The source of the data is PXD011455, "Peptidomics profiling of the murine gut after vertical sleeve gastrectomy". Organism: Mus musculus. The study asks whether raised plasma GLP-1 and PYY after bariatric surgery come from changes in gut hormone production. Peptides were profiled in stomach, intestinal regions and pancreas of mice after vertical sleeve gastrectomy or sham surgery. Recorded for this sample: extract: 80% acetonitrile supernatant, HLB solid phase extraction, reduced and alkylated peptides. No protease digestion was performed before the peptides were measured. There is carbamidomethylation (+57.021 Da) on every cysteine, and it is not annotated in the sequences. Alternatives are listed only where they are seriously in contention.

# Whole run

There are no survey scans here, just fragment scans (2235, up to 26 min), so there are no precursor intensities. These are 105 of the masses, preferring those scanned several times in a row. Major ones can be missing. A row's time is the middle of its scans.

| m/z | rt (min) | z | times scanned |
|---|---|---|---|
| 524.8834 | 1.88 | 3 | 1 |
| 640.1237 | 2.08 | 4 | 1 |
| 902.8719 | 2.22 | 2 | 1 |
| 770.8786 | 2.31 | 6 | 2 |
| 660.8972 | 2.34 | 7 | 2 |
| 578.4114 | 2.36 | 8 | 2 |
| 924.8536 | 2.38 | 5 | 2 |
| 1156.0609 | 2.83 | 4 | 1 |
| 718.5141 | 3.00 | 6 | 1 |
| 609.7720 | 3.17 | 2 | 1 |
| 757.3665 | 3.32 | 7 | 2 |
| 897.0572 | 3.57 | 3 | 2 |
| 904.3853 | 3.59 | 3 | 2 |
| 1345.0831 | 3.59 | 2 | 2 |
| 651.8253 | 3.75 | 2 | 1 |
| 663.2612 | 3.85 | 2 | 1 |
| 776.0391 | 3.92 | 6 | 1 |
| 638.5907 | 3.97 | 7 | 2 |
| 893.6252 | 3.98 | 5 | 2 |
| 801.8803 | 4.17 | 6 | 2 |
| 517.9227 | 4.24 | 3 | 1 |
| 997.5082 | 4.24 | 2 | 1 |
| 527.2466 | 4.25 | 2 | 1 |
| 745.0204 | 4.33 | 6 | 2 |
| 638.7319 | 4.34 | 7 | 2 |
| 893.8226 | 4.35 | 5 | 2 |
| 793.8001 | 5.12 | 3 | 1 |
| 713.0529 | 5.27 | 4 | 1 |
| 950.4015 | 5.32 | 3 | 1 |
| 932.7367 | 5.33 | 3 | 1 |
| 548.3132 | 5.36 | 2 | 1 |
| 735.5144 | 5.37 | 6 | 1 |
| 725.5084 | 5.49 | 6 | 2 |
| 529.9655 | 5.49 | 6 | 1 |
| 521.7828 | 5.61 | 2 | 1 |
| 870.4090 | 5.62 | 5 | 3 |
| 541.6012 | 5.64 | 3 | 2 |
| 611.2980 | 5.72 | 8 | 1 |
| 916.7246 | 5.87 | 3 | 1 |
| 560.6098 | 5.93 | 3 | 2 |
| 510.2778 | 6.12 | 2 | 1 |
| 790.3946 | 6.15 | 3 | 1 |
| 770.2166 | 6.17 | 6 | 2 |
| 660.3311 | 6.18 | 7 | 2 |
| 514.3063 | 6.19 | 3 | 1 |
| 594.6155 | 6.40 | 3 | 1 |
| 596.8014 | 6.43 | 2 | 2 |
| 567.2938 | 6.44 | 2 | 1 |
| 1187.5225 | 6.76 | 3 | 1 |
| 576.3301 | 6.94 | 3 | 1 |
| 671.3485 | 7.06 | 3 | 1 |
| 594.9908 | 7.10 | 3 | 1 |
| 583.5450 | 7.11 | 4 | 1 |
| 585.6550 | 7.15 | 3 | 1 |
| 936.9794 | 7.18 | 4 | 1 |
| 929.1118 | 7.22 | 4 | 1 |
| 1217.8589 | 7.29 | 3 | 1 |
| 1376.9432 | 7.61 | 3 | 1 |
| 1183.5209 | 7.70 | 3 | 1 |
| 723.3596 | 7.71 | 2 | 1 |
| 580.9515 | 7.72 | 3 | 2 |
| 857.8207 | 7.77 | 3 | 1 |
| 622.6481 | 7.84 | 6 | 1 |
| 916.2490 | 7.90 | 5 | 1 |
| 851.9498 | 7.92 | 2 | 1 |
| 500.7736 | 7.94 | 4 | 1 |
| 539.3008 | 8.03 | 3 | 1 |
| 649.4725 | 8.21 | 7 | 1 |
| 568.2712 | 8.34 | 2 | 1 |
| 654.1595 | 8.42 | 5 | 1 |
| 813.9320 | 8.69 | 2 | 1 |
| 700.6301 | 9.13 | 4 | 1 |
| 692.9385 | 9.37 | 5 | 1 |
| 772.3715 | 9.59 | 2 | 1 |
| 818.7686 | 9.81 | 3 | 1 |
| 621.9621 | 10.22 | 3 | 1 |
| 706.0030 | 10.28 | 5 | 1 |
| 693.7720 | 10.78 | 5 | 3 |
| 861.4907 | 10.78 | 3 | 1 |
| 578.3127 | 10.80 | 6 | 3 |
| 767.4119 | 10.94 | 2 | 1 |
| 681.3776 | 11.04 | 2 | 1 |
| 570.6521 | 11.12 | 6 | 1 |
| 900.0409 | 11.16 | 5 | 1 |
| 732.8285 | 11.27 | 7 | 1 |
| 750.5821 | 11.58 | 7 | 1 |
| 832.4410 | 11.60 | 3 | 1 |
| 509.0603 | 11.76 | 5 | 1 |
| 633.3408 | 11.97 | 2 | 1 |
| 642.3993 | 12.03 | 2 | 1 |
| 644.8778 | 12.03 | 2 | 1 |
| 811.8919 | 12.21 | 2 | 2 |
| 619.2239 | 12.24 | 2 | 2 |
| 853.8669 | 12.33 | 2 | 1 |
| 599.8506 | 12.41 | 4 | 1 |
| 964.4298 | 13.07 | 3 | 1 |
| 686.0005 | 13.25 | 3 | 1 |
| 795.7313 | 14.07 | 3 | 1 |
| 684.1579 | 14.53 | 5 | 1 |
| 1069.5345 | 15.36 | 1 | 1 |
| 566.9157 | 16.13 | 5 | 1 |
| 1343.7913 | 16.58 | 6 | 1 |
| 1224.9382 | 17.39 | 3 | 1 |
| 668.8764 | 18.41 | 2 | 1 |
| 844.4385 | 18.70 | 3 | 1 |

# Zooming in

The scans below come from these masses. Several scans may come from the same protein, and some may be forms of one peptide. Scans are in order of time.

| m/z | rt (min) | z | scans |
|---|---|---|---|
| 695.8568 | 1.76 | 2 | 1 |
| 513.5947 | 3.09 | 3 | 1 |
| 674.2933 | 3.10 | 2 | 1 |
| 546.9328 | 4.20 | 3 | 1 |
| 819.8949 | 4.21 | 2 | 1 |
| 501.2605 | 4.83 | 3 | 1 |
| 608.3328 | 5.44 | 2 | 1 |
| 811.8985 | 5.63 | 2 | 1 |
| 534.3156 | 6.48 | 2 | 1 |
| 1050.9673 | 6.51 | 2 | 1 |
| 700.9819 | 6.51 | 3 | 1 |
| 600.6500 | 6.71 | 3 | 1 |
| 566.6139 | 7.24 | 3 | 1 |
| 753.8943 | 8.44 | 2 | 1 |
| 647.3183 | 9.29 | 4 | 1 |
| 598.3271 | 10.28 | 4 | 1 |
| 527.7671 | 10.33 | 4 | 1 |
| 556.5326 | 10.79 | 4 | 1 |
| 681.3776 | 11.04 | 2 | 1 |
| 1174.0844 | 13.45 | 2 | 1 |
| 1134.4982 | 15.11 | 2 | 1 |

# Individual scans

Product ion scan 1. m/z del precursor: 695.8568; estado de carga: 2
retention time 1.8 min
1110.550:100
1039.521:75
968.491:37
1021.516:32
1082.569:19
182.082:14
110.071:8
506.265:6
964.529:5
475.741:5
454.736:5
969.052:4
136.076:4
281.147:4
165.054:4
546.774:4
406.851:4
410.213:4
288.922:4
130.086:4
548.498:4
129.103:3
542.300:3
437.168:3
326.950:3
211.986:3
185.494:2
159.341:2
Assigned peaks: 182.082: y1 +Y, 281.147: y2 +V, 964.529: y10, 968.491: b10, 1039.521: b11 +A, 1110.550: b12 +A, 506.265: y5-18, 475.741: b10-18(2+), 1021.516: b11-18, 546.774: b12-18(2+), 1082.569: a12, 110.071: imm(H), 136.076: imm(Y)
Best hit: TTSHGRVGATAAVY
Match probability: 90%
Not ruled out: none
From: Histone H2A.Z (H2az1, P0C0S6) (or a close relative)

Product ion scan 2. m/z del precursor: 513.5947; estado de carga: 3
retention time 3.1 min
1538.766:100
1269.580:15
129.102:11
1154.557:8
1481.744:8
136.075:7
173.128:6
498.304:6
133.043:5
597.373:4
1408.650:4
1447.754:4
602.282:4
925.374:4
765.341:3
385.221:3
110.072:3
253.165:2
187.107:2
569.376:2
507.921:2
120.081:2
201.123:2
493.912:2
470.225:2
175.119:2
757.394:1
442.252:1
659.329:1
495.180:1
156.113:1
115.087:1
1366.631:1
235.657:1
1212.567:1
Assigned peaks: 1154.557: y9, 1269.580: y10 +D, 385.221: b3 +LRD, 498.304: b4 +L, 597.373: b5 +V, 757.394: b6 +C, 442.252: y4-17, 602.282: y5-17, 765.341: y6-17, 925.374: y7-17, 1408.650: y11-17, 253.165: b2-17, 569.376: a5, 507.921: precursor-17(3+), 1538.766: precursor, 133.043: imm(C(cam)), 136.075: imm(Y)
Best hit: LRDLVCYCRARG
Match probability: 90%
Not ruled out: none
From: Alpha-defensin 24 (Defa24, Q5G865) (or a close relative)

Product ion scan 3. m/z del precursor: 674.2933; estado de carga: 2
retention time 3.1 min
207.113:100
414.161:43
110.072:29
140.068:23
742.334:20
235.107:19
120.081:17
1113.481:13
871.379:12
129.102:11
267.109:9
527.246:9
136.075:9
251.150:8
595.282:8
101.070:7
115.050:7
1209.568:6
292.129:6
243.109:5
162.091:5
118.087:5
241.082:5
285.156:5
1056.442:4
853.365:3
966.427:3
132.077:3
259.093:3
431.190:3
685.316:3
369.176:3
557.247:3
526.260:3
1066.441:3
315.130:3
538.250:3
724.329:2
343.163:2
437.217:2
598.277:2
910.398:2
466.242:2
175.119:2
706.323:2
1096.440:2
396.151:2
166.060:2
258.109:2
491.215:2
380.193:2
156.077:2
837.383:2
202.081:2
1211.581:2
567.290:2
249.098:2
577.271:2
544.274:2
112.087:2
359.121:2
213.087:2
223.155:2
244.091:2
Assigned peaks: 414.161: y3 +HEE, 527.246: y4 +L, 598.277: y5 +A, 685.316: y6 +S, 343.163: y6(2+), 742.334: y7 +G, 871.379: y8 +E, 1113.481: y11 +GGQ, 557.247: y11(2+), 235.107: b2 +SF, 292.129: b3 +G, 259.093: y2-18, 396.151: y3-18, 724.329: y7-18, 853.365: y8-18, 491.215: y9-18(2+), 207.113: a2, 115.050: GG internal, 223.155: LH-28 internal, 243.109: GGQ internal, 249.098: HE-18 internal, 251.150: LH internal, 258.109: QE internal, 267.109: HE internal, 315.130: GQE internal, 380.193: LHE internal, 101.070: imm(Q), 110.072: imm(H), 120.081: imm(F)
Best hit: SFGGQEGSALHEE
Match probability: 99%
Not ruled out: none
From: Alpha-defensin 5 (Defa5, P28312)

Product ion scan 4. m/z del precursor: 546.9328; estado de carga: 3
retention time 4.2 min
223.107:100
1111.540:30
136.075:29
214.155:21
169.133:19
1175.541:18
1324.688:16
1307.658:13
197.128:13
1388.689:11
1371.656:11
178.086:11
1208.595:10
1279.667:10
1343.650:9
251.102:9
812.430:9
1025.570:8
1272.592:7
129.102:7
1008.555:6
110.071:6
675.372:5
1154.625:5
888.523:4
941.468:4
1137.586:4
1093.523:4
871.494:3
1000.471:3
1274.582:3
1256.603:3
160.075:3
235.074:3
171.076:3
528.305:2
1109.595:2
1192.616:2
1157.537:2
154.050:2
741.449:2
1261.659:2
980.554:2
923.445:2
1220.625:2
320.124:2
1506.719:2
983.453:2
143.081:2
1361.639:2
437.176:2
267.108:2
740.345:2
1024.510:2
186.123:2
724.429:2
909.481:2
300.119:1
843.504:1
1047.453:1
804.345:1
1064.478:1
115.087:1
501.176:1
Assigned peaks: 214.155: y2 +PV-[-0.9840], 741.449: y6, 888.523: y7 +F, 1025.570: y8 +H, 1154.625: y9 +E, 1388.689: y11 +SM[+15.9949], 251.102: b2 +SY, 724.429: y6-17, 871.494: y7-17, 1008.555: y8-17, 1137.586: y9-17, 1324.688: y11-64, 1371.656: y11-17, 320.124: b3-18, 1361.639: b11-64, 223.107: a2, 186.123: GK internal, 235.074: SM[+15.9949] internal, 267.108: EH internal, 501.176: SM[+15.9949]EH internal, 528.305: RWGK internal, 110.071: imm(H), 136.075: imm(Y)
Best hit: SYSM[+15.9949]EHFRWGKPV-[-0.9840]
Match probability: 99%
Not ruled out: none
From: Pro-opiomelanocortin (Pomc, P01193)

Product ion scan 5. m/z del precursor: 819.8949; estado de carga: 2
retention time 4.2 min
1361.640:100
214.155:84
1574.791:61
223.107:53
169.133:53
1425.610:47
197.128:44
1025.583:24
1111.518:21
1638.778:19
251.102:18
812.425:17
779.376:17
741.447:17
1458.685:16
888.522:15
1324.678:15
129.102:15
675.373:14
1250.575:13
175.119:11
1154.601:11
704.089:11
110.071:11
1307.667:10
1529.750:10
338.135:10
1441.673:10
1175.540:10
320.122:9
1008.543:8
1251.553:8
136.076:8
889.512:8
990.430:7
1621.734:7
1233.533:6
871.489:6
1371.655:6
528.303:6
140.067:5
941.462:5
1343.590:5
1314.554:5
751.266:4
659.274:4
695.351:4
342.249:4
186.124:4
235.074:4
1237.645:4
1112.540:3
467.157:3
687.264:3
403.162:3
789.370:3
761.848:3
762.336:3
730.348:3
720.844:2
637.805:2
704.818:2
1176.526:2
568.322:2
Same neutral mass as scan 4, in a different charge state and at about the same time. Recurring here: scan 4's b2, y2, y6, y7, y8 and y9.
Assigned peaks: 214.155: y2 +PV-[-0.9840], 342.249: y3 +K, 741.447: y6 +RWG, 888.522: y7 +F, 1025.583: y8 +H, 1154.601: y9 +E, 251.102: b2 +SY, 338.135: b3 +S, 751.266: b6 +M[+15.9949]EH, 1425.610: b11, 761.848: b12(2+) +P, 568.322: y5-17, 871.489: y7-17, 1008.543: y8-17, 1371.655: y11-17, 320.122: b3-18, 467.157: b4-18, 1176.526: b9-64, 1233.533: b10-64, 1361.640: b11-64, 704.818: b11-17(2+), 1458.685: b12-64, 223.107: a2, 1638.778: precursor, 528.303: RWGK internal, 110.071: imm(H), 136.076: imm(Y)
Best hit: SYSM[+15.9949]EHFRWGKPV-[-0.9840]
Match probability: 99%
Not ruled out: none
From: Pro-opiomelanocortin (Pomc, P01193)

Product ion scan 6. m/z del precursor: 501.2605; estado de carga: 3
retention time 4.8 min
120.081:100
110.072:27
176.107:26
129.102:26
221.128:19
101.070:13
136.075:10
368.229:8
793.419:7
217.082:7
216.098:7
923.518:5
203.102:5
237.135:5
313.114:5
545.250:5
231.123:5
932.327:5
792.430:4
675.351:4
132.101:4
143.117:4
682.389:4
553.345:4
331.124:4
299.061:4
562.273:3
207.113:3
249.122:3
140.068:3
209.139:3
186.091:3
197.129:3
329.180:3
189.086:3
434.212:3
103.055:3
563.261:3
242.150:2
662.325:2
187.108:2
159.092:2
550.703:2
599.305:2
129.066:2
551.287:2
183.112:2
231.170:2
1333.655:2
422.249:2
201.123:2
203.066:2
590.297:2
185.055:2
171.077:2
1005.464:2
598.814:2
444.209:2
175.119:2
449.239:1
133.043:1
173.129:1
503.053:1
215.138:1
Assigned peaks: 132.101: y1 +I, 231.170: y2 +V, 368.229: y3 +H, 553.345: y5 +GK, 682.389: y6 +E, 923.518: y8 +LQ, 249.122: b2 +FT, 792.430: y7-18, 793.419: y7-17, 221.128: a2, 185.055: DS-18 internal, 189.086: TD-28 internal, 203.066: DS internal, 209.139: HV-28 internal, 216.098: SQ internal, 217.082: TD internal, 237.135: HV internal, 242.150: QL internal, 313.114: DSQ-18 internal, 329.180: SQL internal, 331.124: DSQ internal, 422.249: GKHV internal, 444.209: DSQL internal, 101.070: imm(Q), 110.072: imm(H), 120.081: imm(F)
Best hit: FTDSQLQEGKHVI
Match probability: 99%
Not ruled out: none
From: Transgelin (Tagln, P37804)

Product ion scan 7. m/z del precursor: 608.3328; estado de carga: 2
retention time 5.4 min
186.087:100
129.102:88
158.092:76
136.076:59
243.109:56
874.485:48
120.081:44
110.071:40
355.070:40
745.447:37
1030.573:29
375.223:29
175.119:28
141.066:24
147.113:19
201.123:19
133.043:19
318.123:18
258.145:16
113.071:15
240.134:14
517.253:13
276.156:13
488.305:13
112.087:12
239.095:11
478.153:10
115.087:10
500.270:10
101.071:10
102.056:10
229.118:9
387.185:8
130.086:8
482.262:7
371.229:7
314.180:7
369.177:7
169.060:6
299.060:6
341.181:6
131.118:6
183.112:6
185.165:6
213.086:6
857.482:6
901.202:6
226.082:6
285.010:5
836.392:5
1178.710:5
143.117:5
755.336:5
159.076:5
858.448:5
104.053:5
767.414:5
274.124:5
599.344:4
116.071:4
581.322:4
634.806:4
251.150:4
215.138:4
Assigned peaks: 147.113: y1 +K, 276.156: y2 +E, 375.223: y3 +V, 488.305: y4 +I, 745.447: y7 +GSL, 874.485: y8 +E, 1030.573: y10 +GV, 186.087: b2 +NA, 243.109: b3 +G, 129.102: y1-18, 130.086: y1-17, 258.145: y2-18, 169.060: b2-17, 226.082: b3-17, 158.092: a2, 183.112: SL-18 internal, 201.123: SL internal, 229.118: VE internal, 371.229: GSLI internal, 387.185: EGSL internal, 102.056: imm(E)
Best hit: NAGVEGSLIVEK
Match probability: 99%
Not ruled out: none
From: 60 kDa heat shock protein, mitochondrial (Hspd1, P63038)

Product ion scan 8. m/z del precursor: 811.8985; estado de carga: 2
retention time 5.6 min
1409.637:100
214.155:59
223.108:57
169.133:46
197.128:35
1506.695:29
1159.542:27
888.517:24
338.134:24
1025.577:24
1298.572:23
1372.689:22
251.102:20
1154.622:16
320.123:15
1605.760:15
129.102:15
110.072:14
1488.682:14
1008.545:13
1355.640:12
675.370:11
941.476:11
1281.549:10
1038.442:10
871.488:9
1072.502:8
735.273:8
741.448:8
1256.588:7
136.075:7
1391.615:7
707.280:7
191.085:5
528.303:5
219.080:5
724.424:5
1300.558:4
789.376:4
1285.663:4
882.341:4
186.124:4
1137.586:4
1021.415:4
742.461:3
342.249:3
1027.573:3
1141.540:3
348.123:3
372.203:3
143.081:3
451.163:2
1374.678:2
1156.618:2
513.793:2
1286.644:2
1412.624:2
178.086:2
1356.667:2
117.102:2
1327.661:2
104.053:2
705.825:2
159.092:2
Against scan 5, this peptide measures about 15.99 Da lighter. The peaks in common include scan 5's b2, b3, y2, y3, y6, y7, y8 and y9. Moved by the same mass: that scan's b6 to 735.273, b11 to 1409.637.
Assigned peaks: 117.102: y1 +V-[-0.9840], 214.155: y2 +P, 342.249: y3 +K, 741.448: y6 +RWG, 888.517: y7 +F, 1025.577: y8 +H, 1154.622: y9 +E, 1285.663: y10 +M, 1372.689: y11 +S, 251.102: b2 +SY, 338.134: b3 +S, 735.273: b6 +MEH, 882.341: b7 +F, 1038.442: b8 +R, 1281.549: b10 +WG, 1409.637: b11 +K, 1506.695: b12 +P, 724.424: y6-17, 871.488: y7-17, 1008.545: y8-17, 1137.586: y9-17, 320.123: b3-18, 451.163: b4-18, 1021.415: b8-17, 1391.615: b11-18, 1488.682: b12-18, 223.108: a2, 707.280: a6, 186.124: GK internal, 191.085: SM-28 internal, 219.080: SM internal, 348.123: SME internal, 372.203: WGK internal, 528.303: RWGK internal, 104.053: imm(M), 110.072: imm(H), 136.075: imm(Y), 159.092: imm(W)
Best hit: SYSMEHFRWGKPV-[-0.9840]
Match probability: 99%
Not ruled out: none
From: Pro-opiomelanocortin (Pomc, P01193)

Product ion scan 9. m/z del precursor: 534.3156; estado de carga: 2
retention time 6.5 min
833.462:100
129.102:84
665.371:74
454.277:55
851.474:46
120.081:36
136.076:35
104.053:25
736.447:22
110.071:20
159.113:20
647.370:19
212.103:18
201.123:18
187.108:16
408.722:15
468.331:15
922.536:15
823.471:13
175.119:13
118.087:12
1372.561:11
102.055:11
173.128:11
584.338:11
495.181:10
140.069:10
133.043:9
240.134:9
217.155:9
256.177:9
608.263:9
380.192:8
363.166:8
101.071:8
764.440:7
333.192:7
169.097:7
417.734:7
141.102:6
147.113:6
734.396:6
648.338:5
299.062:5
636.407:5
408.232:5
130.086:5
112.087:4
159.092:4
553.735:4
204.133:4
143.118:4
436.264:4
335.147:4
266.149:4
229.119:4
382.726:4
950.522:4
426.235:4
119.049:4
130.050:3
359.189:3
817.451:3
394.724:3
Assigned peaks: 118.087: y1 +V, 217.155: y2 +V, 256.177: b2 +RV, 454.277: b4 +PT, 665.371: b6 +PN, 333.192: b6(2+), 764.440: b7 +V, 382.726: b7(2+), 851.474: b8 +S, 426.235: b8(2+), 436.264: b4-18, 647.370: b6-18, 833.462: b8-18, 736.447: a7, 112.087: imm(R-17)
Best hit: RVPTPNVSVV
Match probability: 90%
Not ruled out: none
From: Glyceraldehyde-3-phosphate dehydrogenase (Gapdh, P16858) (or a close relative)

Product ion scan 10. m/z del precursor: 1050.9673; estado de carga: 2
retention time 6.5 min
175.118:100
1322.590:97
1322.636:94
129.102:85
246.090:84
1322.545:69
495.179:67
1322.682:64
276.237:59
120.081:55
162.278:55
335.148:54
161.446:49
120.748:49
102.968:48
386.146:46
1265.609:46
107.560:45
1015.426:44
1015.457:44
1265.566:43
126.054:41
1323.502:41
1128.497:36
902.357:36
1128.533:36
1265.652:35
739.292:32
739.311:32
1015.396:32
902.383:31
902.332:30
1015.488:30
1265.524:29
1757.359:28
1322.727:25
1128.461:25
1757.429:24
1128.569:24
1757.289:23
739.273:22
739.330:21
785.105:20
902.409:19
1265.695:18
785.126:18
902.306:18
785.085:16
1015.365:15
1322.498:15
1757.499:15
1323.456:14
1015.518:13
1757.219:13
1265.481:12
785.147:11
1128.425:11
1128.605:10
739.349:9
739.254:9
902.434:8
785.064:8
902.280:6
Assigned peaks: 175.118: y1 +R, 335.148: y2 +C, 495.179: y3 +C, 739.311: y5 +ML, 902.357: y6 +Y, 1015.457: y7 +L, 1128.533: y8 +L, 1265.609: y9 +H, 1322.636: y10 +G, 246.090: b2 +MN, 386.146: b4-18
Best hit: MNGTCSKGHLLYMLCCR
Match probability: 99%
Not ruled out: none
From: Alpha-defensin 24 (Defa24, Q5G865)

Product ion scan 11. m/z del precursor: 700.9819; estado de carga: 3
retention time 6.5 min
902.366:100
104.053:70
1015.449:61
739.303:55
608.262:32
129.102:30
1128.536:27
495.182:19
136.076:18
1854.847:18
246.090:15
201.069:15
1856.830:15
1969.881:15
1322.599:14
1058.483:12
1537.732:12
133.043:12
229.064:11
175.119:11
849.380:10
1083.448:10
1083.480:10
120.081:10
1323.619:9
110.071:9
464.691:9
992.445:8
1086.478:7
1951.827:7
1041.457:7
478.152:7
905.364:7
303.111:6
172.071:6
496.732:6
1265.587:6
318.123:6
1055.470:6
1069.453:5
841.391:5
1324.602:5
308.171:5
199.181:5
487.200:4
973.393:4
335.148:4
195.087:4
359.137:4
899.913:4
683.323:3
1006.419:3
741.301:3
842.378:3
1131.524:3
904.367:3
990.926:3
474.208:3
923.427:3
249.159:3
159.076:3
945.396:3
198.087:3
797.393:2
Same neutral mass as scan 10, at another charge and at about the same time. Recurring here: that scan's y1, y2, y3, y5, y6, y7, y8 and y9.
Assigned peaks: 175.119: y1 +R, 335.148: y2 +C, 495.182: y3 +C, 608.262: y4 +L, 739.303: y5 +M, 902.366: y6 +Y, 1015.449: y7 +L, 1128.536: y8 +L, 1265.587: y9 +H, 1322.599: y10 +G, 1537.732: y12 +SK, 849.380: y13(2+) +C, 899.913: y14(2+) +T, 1969.881: y16 +NG, 246.090: b2 +MN, 303.111: b3 +G, 973.393: b9, 487.200: b9(2+), 1086.478: b10 +L, 318.123: y2-17, 478.152: y3-17, 229.064: b2-17, 1069.453: b10-17, 945.396: a9, 1058.483: a10, 159.076: GT internal, 172.071: NG internal, 195.087: GH internal, 308.171: GHL internal, 104.053: imm(M), 110.071: imm(H), 133.043: imm(C(cam)), 136.076: imm(Y)
Best hit: MNGTCSKGHLLYMLCCR
Match probability: 99%
Not ruled out: none
From: Alpha-defensin 24 (Defa24, Q5G865)

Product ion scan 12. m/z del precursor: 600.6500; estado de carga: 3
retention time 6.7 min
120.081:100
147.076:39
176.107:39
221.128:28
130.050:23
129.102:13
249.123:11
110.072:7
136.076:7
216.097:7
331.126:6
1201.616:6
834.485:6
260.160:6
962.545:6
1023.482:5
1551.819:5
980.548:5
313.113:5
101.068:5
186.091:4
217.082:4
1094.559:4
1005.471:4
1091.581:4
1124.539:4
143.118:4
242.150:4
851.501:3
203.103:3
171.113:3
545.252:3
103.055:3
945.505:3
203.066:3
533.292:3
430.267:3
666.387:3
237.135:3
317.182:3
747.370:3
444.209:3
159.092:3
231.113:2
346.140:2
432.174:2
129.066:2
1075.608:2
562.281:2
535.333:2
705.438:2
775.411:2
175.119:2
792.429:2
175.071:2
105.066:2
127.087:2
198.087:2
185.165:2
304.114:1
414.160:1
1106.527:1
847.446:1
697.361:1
Compared with scan 6, the neutral mass is about 298.17 Da heavier. Recurring here: that scan's b2. Shifted by that mass: scan 6's y1 to 430.267 (y4 here), y3 to 666.387 (y6 here), y5 to 851.501 (y8 here), y6 to 980.548 (y9 here).
Assigned peaks: 147.076: y1 +Q, 260.160: y2 +L, 317.182: y3 +G, 430.267: y4 +I, 666.387: y6 +HV, 851.501: y8 +GK, 980.548: y9 +E, 1551.819: y14, 249.123: b2 +FT, 129.066: y1-18, 130.050: y1-17, 242.150: y2-18, 834.485: y8-17, 962.545: y9-18, 1091.581: y10-17, 231.113: b2-18, 346.140: b3-18, 221.128: a2, 143.118: IG-28 internal, 171.113: IG internal, 175.071: DS-28 internal, 198.087: SQ-18 internal, 203.066: DS internal, 216.097: SQ internal, 217.082: TD internal, 237.135: HV internal, 304.114: TDS internal, 313.113: DSQ-18 internal, 331.126: DSQ internal, 432.174: TDSQ internal, 444.209: DSQL internal, 110.072: imm(H), 120.081: imm(F)
Best hit: FTDSQLQEGKHVIGLQ
Match probability: 99%
Not ruled out: none
From: Transgelin (Tagln, P37804)

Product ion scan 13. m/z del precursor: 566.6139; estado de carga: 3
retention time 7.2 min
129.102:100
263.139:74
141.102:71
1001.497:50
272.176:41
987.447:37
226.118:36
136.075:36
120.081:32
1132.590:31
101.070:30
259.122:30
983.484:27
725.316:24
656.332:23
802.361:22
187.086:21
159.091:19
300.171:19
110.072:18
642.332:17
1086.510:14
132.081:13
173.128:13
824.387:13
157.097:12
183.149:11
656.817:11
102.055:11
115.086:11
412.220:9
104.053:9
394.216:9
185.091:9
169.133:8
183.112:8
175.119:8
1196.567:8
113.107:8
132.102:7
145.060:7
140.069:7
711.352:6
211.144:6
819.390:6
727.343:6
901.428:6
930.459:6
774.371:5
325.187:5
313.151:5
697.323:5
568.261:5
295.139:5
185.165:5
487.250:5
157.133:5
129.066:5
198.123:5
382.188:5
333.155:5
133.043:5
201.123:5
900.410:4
Assigned peaks: 263.139: y2 +PF, 900.410: y8, 987.447: y9 +S, 1086.510: y10 +V, 656.332: y12(2+) +PQ, 300.171: b2 +LW, 382.188: y3-18, 1196.567: y11-18, 272.176: a2, 295.139: SPQ-18 internal, 313.151: SPQ internal, 325.187: PQV internal, 394.216: GKAH internal, 412.220: SPQV internal, 101.070: imm(Q), 102.055: imm(E), 110.072: imm(H), 120.081: imm(F), 159.091: imm(W)
Best hit: LWSPQVSEDGKAHPF
Match probability: 90%
Not ruled out: none
From: PDZ and LIM domain protein 3 (Pdlim3, O70209)

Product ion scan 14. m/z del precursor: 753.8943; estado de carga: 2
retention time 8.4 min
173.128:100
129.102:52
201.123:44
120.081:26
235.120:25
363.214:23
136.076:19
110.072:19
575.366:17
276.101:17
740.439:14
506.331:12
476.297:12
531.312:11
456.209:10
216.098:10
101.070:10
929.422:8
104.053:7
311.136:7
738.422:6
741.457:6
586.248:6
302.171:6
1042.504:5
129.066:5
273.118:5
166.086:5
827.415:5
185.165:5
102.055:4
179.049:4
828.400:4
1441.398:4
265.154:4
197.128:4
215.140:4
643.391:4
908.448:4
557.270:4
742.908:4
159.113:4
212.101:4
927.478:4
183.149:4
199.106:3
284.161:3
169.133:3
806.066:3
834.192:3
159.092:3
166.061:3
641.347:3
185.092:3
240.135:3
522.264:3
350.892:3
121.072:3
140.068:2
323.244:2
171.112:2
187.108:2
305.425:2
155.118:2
Assigned peaks: 166.086: y1 +F, 265.154: y2 +V, 506.331: y4 +KL, 643.391: y5 +H, 740.439: y6 +P, 201.123: b2 +SL, 302.171: b3 +T, 284.161: b3-18, 456.209: b5-17, 173.128: a2, 197.128: LT-18 internal, 215.140: LT internal, 216.098: TN internal, 235.120: PH internal, 273.118: TNG internal, 363.214: PHK internal, 476.297: PHKL internal, 575.366: PHKLV internal, 104.053: imm(M), 110.072: imm(H), 120.081: imm(F), 136.076: imm(Y)
Best hit: SLTNGMYPHKLVF
Match probability: 99%
Not ruled out: none
From: Large ribosomal subunit protein eL6 (Rpl6, P47911)

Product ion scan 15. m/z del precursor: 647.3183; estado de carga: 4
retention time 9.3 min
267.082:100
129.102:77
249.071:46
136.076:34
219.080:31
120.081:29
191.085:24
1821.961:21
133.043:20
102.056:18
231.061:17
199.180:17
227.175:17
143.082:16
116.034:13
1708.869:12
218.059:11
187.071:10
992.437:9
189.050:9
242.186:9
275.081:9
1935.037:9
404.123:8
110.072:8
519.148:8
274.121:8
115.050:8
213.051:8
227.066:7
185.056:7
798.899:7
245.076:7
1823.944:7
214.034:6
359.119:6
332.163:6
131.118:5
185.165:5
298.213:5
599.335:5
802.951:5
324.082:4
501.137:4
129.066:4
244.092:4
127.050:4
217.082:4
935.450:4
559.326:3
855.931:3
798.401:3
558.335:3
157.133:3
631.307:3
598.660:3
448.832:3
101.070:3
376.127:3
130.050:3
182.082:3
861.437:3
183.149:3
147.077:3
Assigned peaks: 249.071: y2 +DD, 219.080: b2 +SM, 332.163: b3 +I, 992.437: b10, 798.401: b15(2+), 1708.869: b16 +L, 1821.961: b17 +L, 1935.037: b18 +L, 116.034: y1-18, 231.061: y2-18, 191.085: a2, 244.092: GGE internal, 275.081: CGG internal, 298.213: ALL internal, 359.119: GGED internal, 404.123: CGGE internal, 102.056: imm(E), 133.043: imm(C(cam)), 136.076: imm(Y)
Best hit: SMIKGDTSGDYKKALLLLCGGEDD
Match probability: 90%
Not ruled out: none
From: Annexin A5 (Anxa5, P48036)

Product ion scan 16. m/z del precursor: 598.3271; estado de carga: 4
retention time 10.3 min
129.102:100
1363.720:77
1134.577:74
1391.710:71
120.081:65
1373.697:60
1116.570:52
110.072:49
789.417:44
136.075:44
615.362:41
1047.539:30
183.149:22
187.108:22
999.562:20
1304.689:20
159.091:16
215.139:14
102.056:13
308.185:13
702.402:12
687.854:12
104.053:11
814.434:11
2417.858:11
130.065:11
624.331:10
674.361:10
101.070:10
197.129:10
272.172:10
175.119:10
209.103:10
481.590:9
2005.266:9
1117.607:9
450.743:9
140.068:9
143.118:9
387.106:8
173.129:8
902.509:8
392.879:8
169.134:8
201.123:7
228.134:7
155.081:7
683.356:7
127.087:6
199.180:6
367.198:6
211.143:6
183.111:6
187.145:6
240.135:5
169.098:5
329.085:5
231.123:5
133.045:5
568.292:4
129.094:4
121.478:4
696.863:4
Assigned peaks: 175.119: y1 +R, 272.172: y2 +P, 615.362: y5 +PVF, 308.185: y5(2+), 702.402: y6 +S, 789.417: y7 +S, 902.509: y8 +L, 999.562: y9 +P, 450.743: b9(2+), 1047.539: b10 +F, 1134.577: b11 +S, 624.331: b12(2+) +L, 1304.689: b13 +G, 1391.710: b14 +S, 814.434: y16-17(2+), 1116.570: b11-18, 1373.697: b14-18, 687.854: b14-17(2+), 1363.720: a14, 127.087: PG-28 internal, 155.081: PG internal, 169.098: AP internal, 169.134: PV-28 internal, 173.129: SL-28 internal, 183.111: SL-18 internal, 183.149: PL-28 internal, 197.129: PV internal, 201.123: SL internal, 211.143: PL internal, 120.081: imm(F)
Best hit: RRTFGGAPGFSLGSPLSSPVFPR
Match probability: 99%
Not ruled out: none
From: Desmin (Des, P31001)

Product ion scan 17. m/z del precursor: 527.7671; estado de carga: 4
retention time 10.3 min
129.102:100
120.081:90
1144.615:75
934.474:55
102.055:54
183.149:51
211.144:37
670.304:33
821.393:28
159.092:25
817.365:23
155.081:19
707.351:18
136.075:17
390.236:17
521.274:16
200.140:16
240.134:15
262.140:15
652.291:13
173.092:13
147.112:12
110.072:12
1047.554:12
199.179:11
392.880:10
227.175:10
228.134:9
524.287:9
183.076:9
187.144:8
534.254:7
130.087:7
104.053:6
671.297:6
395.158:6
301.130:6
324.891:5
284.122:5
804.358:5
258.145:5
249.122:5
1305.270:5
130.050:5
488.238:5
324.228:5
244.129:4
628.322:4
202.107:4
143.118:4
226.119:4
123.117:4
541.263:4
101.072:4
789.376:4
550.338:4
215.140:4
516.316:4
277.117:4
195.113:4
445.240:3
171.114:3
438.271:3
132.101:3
Assigned peaks: 147.112: y1 +K, 262.140: y2 +D, 390.236: y3 +K, 521.274: y4 +M, 707.351: y5 +W, 821.393: y6 +N, 934.474: y7 +L, 1047.554: y8 +L, 524.287: y8(2+), 1144.615: y9 +P, 129.102: y1-18, 130.087: y1-17, 244.129: y2-18, 804.358: y6-17, 628.322: y10-18(2+), 183.076: b2-18, 284.122: b3-18, 541.263: b5-18, 670.304: b6-18, 671.297: b6-17, 817.365: b7-18, 102.055: a1, 173.092: a2, 183.149: PL-28 internal, 199.179: LL-28 internal, 200.140: LN-28 internal, 211.144: PL internal, 227.175: LL internal, 228.134: LN internal, 240.134: EK-18 internal, 249.122: EF-28 internal, 258.145: EK internal, 277.117: EF internal, 301.130: NW internal, 324.228: PLL internal, 438.271: PLLN internal, 534.254: EKEF internal, 104.053: imm(M), 120.081: imm(F), 159.092: imm(W)
Best hit: EATEKEFEPLLNWMKDK
Match probability: 99%
Not ruled out: none
From: Endoplasmin (Hsp90b1, P08113)

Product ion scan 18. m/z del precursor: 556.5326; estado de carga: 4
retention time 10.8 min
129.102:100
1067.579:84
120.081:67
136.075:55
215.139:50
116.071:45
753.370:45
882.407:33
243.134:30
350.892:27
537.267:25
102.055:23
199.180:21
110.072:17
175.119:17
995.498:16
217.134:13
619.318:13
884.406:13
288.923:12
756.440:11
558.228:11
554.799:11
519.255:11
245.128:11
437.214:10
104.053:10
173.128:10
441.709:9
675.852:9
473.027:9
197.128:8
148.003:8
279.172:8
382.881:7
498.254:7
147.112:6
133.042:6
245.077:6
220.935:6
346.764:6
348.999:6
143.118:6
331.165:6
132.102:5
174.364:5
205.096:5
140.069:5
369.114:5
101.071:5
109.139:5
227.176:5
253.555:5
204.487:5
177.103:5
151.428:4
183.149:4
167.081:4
Assigned peaks: 175.119: y1 +R, 437.214: y3 +FD, 753.370: y6 +GMK, 882.407: y7 +E, 441.709: y7(2+), 995.498: y8 +I, 498.254: y8(2+), 554.799: y9(2+) +I, 619.318: y10(2+) +E, 675.852: y11(2+) +L, 102.055: imm(E), 104.053: imm(M), 120.081: imm(F)
Best hit: DGKTLNDELEIIEGMKFDR
Match probability: 90%
Not ruled out: none
From: 60 kDa heat shock protein, mitochondrial (Hspd1, P63038)

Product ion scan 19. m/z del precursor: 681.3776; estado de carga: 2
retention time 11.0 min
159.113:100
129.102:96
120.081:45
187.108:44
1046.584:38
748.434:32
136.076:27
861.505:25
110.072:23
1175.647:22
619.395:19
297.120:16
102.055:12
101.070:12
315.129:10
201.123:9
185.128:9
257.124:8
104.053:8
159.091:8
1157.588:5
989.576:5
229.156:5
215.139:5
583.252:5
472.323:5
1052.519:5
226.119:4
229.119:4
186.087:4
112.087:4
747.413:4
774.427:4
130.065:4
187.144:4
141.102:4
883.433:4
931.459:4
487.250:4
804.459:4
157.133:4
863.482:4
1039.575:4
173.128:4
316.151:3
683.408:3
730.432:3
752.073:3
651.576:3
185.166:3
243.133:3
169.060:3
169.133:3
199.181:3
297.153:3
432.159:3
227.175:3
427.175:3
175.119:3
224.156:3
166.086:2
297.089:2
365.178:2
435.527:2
Assigned peaks: 472.323: y4, 619.395: y5 +F, 748.434: y6 +E, 861.505: y7 +L, 989.576: y8 +Q, 1046.584: y9 +G, 1175.647: y10 +E, 187.108: b2 +SV, 316.151: b3 +E, 227.175: y2-18, 730.432: y6-18, 159.113: a2, 157.133: AL-28 internal, 185.128: AL internal, 186.087: GQ internal, 201.123: VE-28 internal, 215.139: LE-28 internal, 229.119: VE internal, 243.133: LE internal, 297.120: EGQ-18 internal, 315.129: EGQ internal, 101.070: imm(Q), 102.055: imm(E), 112.087: imm(R-17), 120.081: imm(F)
Best hit: SVEGQLEFRALL
Match probability: 99%
Not ruled out: none
From: Heat shock protein HSP 90-beta (Hsp90ab1, P11499) (or a close relative)

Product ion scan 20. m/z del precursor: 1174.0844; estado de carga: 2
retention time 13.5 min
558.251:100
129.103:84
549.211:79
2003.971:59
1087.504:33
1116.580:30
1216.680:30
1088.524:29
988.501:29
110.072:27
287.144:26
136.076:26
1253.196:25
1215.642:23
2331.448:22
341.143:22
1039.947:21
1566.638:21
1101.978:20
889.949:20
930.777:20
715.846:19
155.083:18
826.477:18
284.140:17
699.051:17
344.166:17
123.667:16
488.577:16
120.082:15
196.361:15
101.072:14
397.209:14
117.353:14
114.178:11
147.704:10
Assigned peaks: 549.211: y4, 988.501: y8, 1116.580: y9 +K, 2003.971: y18, 287.144: b2 +[+42.0106]-ML, 344.166: b3 +G, 341.143: GPEG internal, 397.209: LGPE internal, 136.076: imm(Y)
Best hit: [+42.0106]-MLGPEGGEGYVVKLRGLPWSC
Match probability: 90%
Not ruled out: none
From: Heterogeneous nuclear ribonucleoprotein F (Hnrnpf, Q9Z2X1)

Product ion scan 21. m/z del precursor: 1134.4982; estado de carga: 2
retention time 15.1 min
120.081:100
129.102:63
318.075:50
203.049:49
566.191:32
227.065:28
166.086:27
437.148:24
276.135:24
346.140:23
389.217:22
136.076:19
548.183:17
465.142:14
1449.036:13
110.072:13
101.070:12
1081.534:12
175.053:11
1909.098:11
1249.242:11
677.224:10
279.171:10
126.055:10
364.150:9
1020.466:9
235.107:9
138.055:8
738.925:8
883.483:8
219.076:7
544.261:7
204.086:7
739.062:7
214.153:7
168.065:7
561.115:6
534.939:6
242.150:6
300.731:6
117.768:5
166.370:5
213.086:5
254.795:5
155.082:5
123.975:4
Assigned peaks: 166.086: y1 +F, 279.171: y2 +L, 203.049: b1 +[+42.0106]-C, 318.075: b2 +D, 465.142: b3 +F, 566.191: b4 +T, 389.217: y3-18, 548.183: b4-18, 677.224: b5-18, 175.053: a1, 437.148: a3, 214.153: QL-28 internal, 242.150: QL internal, 276.135: FQ internal, 346.140: DFT-18 internal, 364.150: DFT internal, 101.070: imm(Q), 120.081: imm(F)
Best hit: [+42.0106]-CDFTEDQTAEFKEAFQLF
Match probability: 90%
Not ruled out: none
From: Myosin light polypeptide 6 (Myl6, Q60605)

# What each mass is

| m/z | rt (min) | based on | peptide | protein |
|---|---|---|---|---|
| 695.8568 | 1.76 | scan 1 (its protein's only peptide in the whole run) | TTSHGRVGATAAVY | H2az1 (or a close relative) (rests on one peptide) |
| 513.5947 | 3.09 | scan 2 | LRDLVCYCRARG | Defa24 (or a close relative) |
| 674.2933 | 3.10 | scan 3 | SFGGQEGSALHEE | Defa5 |
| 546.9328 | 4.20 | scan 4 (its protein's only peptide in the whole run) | SYSM[+15.9949]EHFRWGKPV-[-0.9840] | Pomc (rests on one peptide) |
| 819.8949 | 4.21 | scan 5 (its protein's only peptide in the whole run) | SYSM[+15.9949]EHFRWGKPV-[-0.9840] | Pomc (rests on one peptide) |
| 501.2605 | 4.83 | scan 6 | FTDSQLQEGKHVI | Tagln |
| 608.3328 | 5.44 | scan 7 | NAGVEGSLIVEK | Hspd1 |
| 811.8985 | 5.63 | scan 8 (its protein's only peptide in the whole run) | SYSMEHFRWGKPV-[-0.9840] | Pomc (rests on one peptide) |
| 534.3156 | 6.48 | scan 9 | RVPTPNVSVV | Gapdh (or a close relative) |
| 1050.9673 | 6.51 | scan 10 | MNGTCSKGHLLYMLCCR | Defa24 |
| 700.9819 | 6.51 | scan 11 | MNGTCSKGHLLYMLCCR | Defa24 |
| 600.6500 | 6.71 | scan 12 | FTDSQLQEGKHVIGLQ | Tagln |
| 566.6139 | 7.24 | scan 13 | LWSPQVSEDGKAHPF | Pdlim3 |
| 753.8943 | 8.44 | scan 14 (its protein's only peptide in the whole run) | SLTNGMYPHKLVF | Rpl6 (rests on one peptide) |
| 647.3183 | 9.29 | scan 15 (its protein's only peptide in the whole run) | SMIKGDTSGDYKKALLLLCGGEDD | Anxa5 (rests on one peptide) |
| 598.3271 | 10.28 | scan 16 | RRTFGGAPGFSLGSPLSSPVFPR | Des |
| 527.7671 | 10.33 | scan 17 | EATEKEFEPLLNWMKDK | Hsp90b1 |
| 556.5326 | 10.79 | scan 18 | DGKTLNDELEIIEGMKFDR | Hspd1 |
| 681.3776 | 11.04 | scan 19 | SVEGQLEFRALL | Hsp90ab1 (or a close relative) |
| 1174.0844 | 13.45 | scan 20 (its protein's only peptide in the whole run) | [+42.0106]-MLGPEGGEGYVVKLRGLPWSC | Hnrnpf (rests on one peptide) |
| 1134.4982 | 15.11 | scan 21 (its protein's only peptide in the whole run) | [+42.0106]-CDFTEDQTAEFKEAFQLF | Myl6 (rests on one peptide) |

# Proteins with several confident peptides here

- Scans 2, 10 and 11: 2 peptides of Alpha-defensin 24 (Defa24, Q5G865). These scans cover residues 59-70 and 77-93 of its 93 residues. 1 of the peptides could also come from a close relative.
- Scans 6 and 12: 2 peptides of Transgelin (Tagln, P37804). These scans cover residues 163-178 of its 201 residues.
- Scans 7 and 18: 2 peptides of 60 kDa heat shock protein, mitochondrial (Hspd1, P63038). These scans cover residues 203-221 and 482-493 of its 573 residues.